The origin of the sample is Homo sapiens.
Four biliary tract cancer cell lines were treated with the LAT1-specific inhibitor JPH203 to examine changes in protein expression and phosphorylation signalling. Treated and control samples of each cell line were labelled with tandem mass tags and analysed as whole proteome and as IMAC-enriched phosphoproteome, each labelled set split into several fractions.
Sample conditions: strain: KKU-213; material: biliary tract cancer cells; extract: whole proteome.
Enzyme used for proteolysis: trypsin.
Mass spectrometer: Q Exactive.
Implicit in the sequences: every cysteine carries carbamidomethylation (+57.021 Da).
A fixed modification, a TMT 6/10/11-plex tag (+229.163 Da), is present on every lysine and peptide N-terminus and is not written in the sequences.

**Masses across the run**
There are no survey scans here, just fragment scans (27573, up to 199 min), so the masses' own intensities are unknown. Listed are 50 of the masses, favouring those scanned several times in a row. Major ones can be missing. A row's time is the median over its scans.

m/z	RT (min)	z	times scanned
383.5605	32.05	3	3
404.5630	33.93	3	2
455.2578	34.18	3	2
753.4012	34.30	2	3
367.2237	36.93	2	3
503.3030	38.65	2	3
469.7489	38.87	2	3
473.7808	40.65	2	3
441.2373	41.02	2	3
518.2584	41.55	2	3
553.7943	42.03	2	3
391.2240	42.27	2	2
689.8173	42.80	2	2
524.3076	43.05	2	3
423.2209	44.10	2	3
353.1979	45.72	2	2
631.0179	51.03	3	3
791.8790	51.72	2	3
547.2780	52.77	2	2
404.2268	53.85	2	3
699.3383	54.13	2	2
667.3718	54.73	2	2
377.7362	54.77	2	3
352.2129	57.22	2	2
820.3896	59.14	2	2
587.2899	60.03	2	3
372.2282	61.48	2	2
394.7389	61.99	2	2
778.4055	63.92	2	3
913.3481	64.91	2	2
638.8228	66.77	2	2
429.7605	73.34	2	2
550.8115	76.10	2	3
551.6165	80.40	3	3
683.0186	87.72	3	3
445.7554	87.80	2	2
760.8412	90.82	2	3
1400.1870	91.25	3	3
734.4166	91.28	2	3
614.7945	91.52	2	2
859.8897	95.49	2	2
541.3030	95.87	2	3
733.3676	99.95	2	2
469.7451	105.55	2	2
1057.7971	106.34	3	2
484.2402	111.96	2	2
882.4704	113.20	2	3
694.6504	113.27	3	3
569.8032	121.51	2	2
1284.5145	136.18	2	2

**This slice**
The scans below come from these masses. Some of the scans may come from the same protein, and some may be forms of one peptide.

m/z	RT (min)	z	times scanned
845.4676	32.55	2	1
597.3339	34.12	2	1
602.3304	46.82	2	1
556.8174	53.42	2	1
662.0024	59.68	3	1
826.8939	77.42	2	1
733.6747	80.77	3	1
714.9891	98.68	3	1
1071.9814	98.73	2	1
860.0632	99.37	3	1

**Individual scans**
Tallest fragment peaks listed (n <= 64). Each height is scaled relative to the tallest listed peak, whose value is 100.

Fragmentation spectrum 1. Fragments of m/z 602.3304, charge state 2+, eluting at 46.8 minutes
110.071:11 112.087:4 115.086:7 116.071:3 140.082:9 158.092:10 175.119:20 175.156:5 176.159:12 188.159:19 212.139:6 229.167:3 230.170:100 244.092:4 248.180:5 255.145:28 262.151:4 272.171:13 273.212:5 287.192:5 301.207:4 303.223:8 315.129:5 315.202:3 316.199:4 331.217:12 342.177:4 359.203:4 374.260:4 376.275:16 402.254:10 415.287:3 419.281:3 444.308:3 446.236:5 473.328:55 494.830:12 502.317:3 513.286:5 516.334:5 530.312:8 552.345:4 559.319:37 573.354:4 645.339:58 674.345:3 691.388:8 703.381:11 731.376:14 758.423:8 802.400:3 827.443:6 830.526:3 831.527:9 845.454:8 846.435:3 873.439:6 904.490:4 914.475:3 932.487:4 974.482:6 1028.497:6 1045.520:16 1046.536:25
Identified fragments: Imm-R-NH3 = 112.087, y1-NH3 = 158.092, y1 = 175.119, whole tag = 230.170, y2-NH3 = 255.145, y2 = 272.171, a1 = 303.223, AQD internal = 315.129, b1 = 331.217, y3-NH3 = 342.177, y3 = 359.203, a2 = 374.260, b2 = 402.254, y4 = 446.236, a3 = 502.317, b3-NH3 = 513.286, b3 = 530.312, y5 = 559.319, b4 = 645.339, y6 = 674.345, b5 = 758.423, y7 = 802.400, b6-H2O = 827.443, b6 = 845.454, y8 = 873.439, a7 = 904.490, b7-H2O = 914.475, b7 = 932.487
Peptide: TAQDLSSPR
How sure: 99%
Also possible: nothing close
From: Probable ATP-dependent RNA helicase DDX20 (DDX20, Q9UHI6)

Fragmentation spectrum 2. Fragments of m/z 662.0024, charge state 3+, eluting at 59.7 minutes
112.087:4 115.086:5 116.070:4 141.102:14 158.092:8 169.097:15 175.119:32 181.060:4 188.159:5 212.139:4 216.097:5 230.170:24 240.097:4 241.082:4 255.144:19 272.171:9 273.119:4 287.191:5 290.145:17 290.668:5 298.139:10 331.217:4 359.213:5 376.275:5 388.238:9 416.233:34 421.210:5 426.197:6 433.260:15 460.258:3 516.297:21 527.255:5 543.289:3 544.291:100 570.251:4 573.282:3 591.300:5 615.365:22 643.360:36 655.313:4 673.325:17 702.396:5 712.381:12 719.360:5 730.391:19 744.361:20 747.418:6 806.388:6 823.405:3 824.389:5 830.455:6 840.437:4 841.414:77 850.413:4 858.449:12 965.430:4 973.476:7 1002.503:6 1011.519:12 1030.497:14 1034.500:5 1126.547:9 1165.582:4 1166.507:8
Identified fragments: Imm-R-NH3 = 112.087, PA-CO internal = 141.102, y1-NH3 = 158.092, PA internal = 169.097, y1 = 175.119, SQ internal = 216.097, whole tag = 230.170, y2-NH3 = 255.144, y2 = 272.171, QGS internal = 273.119, b1 = 287.191, PAE internal = 298.139, a2 = 388.238, b2 = 416.233, y8++ = 421.210, PAEQ internal = 426.197, a3 = 516.297, y5-NH3 = 527.255, b3 = 544.291, PAEQGS internal = 570.251, a4 = 615.365, b4 = 643.360, y6-H2O = 655.313, y6 = 673.325, a5 = 702.396, b5-H2O = 712.381, b5 = 730.391, y7 = 744.361, y8-H2O = 823.405, y8-NH3 = 824.389, a6 = 830.455, b6-H2O = 840.437, y8 = 841.414, b6 = 858.449, b7 = 973.476, a8 = 1002.503, y10 = 1011.519, b8 = 1030.497, y11 = 1126.547
Peptide: GEQVSQN(deam)GLPAEQGSPR
How sure: 99%
Also possible: nothing close
From: Spectrin beta chain, non-erythrocytic 1 (SPTBN1, Q01082)

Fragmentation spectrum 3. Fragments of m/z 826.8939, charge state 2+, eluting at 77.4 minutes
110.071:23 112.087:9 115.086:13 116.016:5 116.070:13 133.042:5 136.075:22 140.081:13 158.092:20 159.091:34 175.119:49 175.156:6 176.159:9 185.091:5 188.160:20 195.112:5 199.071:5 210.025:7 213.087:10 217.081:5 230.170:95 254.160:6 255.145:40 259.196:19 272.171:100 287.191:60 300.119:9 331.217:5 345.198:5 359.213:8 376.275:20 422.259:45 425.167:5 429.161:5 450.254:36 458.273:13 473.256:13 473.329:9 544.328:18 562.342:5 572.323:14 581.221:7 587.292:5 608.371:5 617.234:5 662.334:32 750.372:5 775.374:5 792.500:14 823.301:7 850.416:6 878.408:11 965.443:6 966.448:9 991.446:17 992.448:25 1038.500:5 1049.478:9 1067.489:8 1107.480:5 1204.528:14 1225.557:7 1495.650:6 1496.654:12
Identified fragments: Imm-R-NH3 = 112.087, Imm-Y = 136.075, y1-NH3 = 158.092, Imm-W = 159.091, y1 = 175.119, PD-CO internal = 185.091, SE-H2O internal = 199.071, PD internal = 213.087, SE internal = 217.081, whole tag = 230.170, y2-H2O = 254.160, y2-NH3 = 255.145, a1 = 259.196, y2 = 272.171, b1 = 287.191, PDS internal = 300.119, a2 = 422.259, PDSE internal = 429.161, b2 = 450.254, y4 = 587.292, b4 = 662.334, y6 = 775.374, a6 = 850.416, b6 = 878.408, b7 = 965.443, y8 = 991.446
Peptide: GYPDSESTWEPR
How sure: 99%
Also possible: nothing close
From: Histone-lysine N-methyltransferase SUV39H1 (SUV39H1, O43463)

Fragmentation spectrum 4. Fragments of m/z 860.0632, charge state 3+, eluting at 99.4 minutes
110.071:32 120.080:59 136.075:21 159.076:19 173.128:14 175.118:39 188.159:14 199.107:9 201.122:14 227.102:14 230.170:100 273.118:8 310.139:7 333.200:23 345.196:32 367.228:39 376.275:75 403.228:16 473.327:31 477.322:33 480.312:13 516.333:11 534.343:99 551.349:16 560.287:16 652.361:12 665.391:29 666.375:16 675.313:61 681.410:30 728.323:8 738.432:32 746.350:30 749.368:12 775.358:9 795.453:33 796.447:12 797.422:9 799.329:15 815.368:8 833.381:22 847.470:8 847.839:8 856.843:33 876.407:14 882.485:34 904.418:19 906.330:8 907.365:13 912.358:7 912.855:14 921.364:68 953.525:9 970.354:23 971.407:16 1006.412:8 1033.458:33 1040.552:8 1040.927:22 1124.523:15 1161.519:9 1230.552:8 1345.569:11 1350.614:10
Identified fragments: Imm-H = 110.071, Imm-F = 120.080, y1 = 175.118, whole tag = 230.170, y2-NH3 = 273.118, b4++ = 333.200, b1 = 367.228, y3 = 403.228, b2 = 480.312, b3 = 551.349, b4 = 665.391, y6 = 775.358, y7 = 876.407, y18-H2O++ = 1040.927, y9 = 1124.523, y11 = 1350.614
Peptide: HLANMMGEDPETFTQEDIDR
How sure: 99%
Also possible: nothing close
From: Small ribosomal subunit protein uS9m (MRPS9, P82933)

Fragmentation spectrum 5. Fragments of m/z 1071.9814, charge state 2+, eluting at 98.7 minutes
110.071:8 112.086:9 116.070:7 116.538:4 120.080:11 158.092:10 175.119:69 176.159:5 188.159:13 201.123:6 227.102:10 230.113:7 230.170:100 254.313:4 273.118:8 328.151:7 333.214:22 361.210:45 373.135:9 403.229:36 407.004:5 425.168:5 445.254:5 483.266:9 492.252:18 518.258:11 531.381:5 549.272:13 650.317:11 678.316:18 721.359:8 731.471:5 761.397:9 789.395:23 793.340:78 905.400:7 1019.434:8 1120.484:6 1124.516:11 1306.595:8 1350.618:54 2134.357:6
Compared with scan 4, the neutral mass is about 435.22 Da lighter. Shared peaks include scan 4's y1, y3, y9 and y11.
Identified fragments: Imm-R-NH3 = 112.086, Imm-F = 120.080, y1-NH3 = 158.092, y1 = 175.119, PE internal = 227.102, TQ internal = 230.113, whole tag = 230.170, y2-NH3 = 273.118, PET internal = 328.151, a1 = 333.214, b1 = 361.210, QED internal = 373.135, y3 = 403.229, b2 = 492.252, y4 = 518.258, b3 = 549.272, a4 = 650.317, b4 = 678.316, b5 = 793.340, b7 = 1019.434, b8 = 1120.484, y9 = 1124.516, y11 = 1350.618
Peptide: MMGEDPETFTQEDIDR
How sure: 99%
Also possible: nothing close
From: Small ribosomal subunit protein uS9m (MRPS9, P82933)

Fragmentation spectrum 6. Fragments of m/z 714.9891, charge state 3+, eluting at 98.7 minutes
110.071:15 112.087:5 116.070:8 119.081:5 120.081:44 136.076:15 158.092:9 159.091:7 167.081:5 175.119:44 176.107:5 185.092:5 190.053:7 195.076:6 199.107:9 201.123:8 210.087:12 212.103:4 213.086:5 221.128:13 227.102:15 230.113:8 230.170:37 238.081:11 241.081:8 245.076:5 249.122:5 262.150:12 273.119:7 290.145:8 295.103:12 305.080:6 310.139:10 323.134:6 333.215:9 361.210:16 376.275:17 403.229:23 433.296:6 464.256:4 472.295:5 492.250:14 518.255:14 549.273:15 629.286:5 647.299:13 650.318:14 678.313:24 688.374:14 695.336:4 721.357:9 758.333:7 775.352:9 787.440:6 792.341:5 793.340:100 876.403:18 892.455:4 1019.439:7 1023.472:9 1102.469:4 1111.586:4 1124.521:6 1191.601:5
Same neutral mass as scan 5, in a different charge state and at about the same time. Recurring here: scan 5's b3, b4, b5, b7, y1, y3, y4 and y9.
Identified fragments: Imm-R-NH3 = 112.087, Imm-F = 120.081, y1-NH3 = 158.092, y1 = 175.119, DP-CO internal = 185.092, PE-CO internal = 199.107, TQ-H2O internal = 212.103, DP internal = 213.086, TF-CO internal = 221.128, PE internal = 227.102, TQ internal = 230.113, whole tag = 230.170, ED internal = 245.076, TF internal = 249.122, y2-NH3 = 273.119, y2 = 290.145, a1 = 333.215, b1 = 361.210, y3 = 403.229, a2 = 464.256, b2 = 492.250, y4 = 518.255, b3 = 549.273, y5-H2O = 629.286, y5 = 647.299, a4 = 650.318, b4 = 678.313, y6-NH3 = 758.333, y6 = 775.352, b5 = 793.340, y7 = 876.403, b7 = 1019.439, y8 = 1023.472, b8-H2O = 1102.469, y9 = 1124.521
Peptide: MMGEDPETFTQEDIDR
How sure: 99%
Also possible: nothing close
From: Small ribosomal subunit protein uS9m (MRPS9, P82933)

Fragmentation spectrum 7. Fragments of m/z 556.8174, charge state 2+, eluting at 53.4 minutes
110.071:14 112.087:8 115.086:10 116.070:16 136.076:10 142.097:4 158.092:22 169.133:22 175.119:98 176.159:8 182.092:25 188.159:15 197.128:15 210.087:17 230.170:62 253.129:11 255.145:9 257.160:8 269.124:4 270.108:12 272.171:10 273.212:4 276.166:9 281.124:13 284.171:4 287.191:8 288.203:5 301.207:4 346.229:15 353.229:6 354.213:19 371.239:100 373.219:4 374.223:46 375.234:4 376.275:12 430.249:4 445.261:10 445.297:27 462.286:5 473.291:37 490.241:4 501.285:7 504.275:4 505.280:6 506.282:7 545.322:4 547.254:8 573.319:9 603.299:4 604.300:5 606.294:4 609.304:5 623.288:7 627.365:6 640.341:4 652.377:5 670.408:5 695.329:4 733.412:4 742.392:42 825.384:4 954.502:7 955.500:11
Identified fragments: Imm-R-NH3 = 112.087, y1-NH3 = 158.092, VP-CO internal = 169.133, y1 = 175.119, VP internal = 197.128, whole tag = 230.170, y2-NH3 = 257.160, PGD internal = 270.108, b1 = 287.191, a2 = 346.229, y3-H2O = 353.229, y3-NH3 = 354.213, y3 = 371.239, b2 = 374.223, a3 = 445.297, b3 = 473.291, b5 = 627.365, y6 = 640.341, b6 = 742.392
Peptide: GSVPGDPVR
How sure: 99%
Also possible: nothing close
From: Ubiquitin-conjugating enzyme E2 Q1 (UBE2Q1, Q7Z7E8)

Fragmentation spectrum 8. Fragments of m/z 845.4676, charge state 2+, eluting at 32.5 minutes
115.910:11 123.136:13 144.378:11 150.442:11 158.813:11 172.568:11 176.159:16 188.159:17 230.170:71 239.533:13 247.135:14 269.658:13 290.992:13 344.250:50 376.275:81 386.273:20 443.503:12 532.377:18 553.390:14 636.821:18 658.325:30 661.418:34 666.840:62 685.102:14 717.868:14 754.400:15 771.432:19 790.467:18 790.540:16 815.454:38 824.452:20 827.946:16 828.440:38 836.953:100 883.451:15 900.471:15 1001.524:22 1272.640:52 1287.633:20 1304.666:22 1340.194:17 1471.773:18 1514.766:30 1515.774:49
Identified fragments: whole tag = 230.170, y1 = 376.275, b1 = 386.273, y2 = 532.377, y3 = 661.418, b4-NH3 = 754.400, b4 = 771.432, y4 = 790.467, precursor-NH3++ = 836.953, b5-NH3 = 883.451, b5 = 900.471, y8-NH3 = 1287.633, y8 = 1304.666
Peptide: RQQEEEERK
How sure: 99%
Also possible: nothing close
From: Spectrin beta chain, non-erythrocytic 1 (SPTBN1, Q01082)

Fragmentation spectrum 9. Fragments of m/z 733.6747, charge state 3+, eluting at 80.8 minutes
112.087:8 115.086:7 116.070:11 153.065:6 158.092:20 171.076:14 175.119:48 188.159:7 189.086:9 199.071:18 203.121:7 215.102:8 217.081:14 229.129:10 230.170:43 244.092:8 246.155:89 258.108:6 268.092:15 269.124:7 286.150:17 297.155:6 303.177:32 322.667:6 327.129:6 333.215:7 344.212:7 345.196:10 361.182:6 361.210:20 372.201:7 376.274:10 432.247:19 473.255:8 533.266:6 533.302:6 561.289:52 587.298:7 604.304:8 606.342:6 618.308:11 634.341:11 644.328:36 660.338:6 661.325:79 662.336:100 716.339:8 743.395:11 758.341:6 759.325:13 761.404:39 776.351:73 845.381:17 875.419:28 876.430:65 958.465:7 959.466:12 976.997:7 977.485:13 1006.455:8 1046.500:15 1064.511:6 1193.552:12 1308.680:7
Identified fragments: Imm-R-NH3 = 112.087, y1-NH3 = 158.092, TS-H2O internal = 171.076, y1 = 175.119, TS internal = 189.086, DT-H2O internal = 199.071, VD internal = 215.102, DT internal = 217.081, whole tag = 230.170, N(deam)GA internal = 244.092, EQ internal = 258.108, y2-NH3 = 286.150, y2 = 303.177, a1 = 333.215, b1 = 361.210, b2 = 432.247, y4 = 533.266, b3 = 561.289, y5 = 604.304, a4 = 634.341, b4-H2O = 644.328, y6 = 661.325, b4 = 662.336, b5-H2O = 743.395, y7-H2O = 758.341, y7-NH3 = 759.325, b5 = 761.404, y7 = 776.351, y8 = 875.419, b6 = 876.430, b7-H2O = 959.466, b7 = 977.485, y9 = 1006.455, b8-H2O = 1046.500, b8 = 1064.511, b9 = 1193.552
Peptide: MAETVDTSEMVN(deam)GATEQR
How sure: 99%
Also possible: nothing close
From: Spectrin beta chain, non-erythrocytic 1 (SPTBN1, Q01082)

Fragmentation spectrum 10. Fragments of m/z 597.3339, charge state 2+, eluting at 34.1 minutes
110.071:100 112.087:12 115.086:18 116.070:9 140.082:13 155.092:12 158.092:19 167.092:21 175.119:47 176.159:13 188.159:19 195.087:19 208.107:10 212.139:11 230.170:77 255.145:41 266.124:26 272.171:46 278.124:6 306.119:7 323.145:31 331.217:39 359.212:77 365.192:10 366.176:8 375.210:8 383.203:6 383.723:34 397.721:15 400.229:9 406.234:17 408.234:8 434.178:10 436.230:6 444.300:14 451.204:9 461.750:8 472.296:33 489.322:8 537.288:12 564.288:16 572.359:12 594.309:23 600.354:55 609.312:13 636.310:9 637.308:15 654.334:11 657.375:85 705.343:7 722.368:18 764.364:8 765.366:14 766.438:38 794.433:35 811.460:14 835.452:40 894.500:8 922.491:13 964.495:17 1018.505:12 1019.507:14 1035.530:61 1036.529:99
Identified fragments: Imm-H = 110.071, Imm-R-NH3 = 112.087, y1-NH3 = 158.092, GH-CO internal = 167.092, y1 = 175.119, GH internal = 195.087, whole tag = 230.170, y2-NH3 = 255.145, HQ internal = 266.124, y2 = 272.171, QGH internal = 323.145, a1 = 331.217, b1 = 359.212, y3-NH3 = 383.203, b5++ = 397.721, y3 = 400.229, IQGH internal = 436.230, a2 = 444.300, QGHQ internal = 451.204, b6++ = 461.750, b2 = 472.296, y4 = 537.288, a3 = 572.359, y5 = 594.309, b3 = 600.354, b4 = 657.375, y6-NH3 = 705.343, y6 = 722.368, a5 = 766.438, b5 = 794.433, y7 = 835.452, a6 = 894.500, b6 = 922.491
Peptide: EIQGHQPR
How sure: 99%
Also possible: nothing close
From: Spectrin beta chain, non-erythrocytic 1 (SPTBN1, Q01082)

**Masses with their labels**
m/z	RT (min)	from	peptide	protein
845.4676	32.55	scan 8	RQQEEEERK	SPTBN1
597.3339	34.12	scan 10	EIQGHQPR	SPTBN1
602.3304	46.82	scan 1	TAQDLSSPR	DDX20
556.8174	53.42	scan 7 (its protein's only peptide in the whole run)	GSVPGDPVR	UBE2Q1 (rests on one peptide)
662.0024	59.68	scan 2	GEQVSQN(deam)GLPAEQGSPR	SPTBN1
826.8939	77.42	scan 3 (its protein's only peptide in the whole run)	GYPDSESTWEPR	SUV39H1 (rests on one peptide)
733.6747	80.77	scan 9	MAETVDTSEMVN(deam)GATEQR	SPTBN1
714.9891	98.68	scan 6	MMGEDPETFTQEDIDR	MRPS9
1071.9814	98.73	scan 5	MMGEDPETFTQEDIDR	MRPS9
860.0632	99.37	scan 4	HLANMMGEDPETFTQEDIDR	MRPS9

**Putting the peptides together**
- Scans 2, 8, 9 and 10: 4 peptides of Spectrin beta chain, non-erythrocytic 1 (SPTBN1, Q01082). These scans cover residues 1533-1540, 2089-2097 and 2124-2158 of its 2364 residues.
- Scans 4, 5 and 6: 2 peptides of Small ribosomal subunit protein uS9m (MRPS9, P82933). These scans cover residues 87-106 of its 396 residues.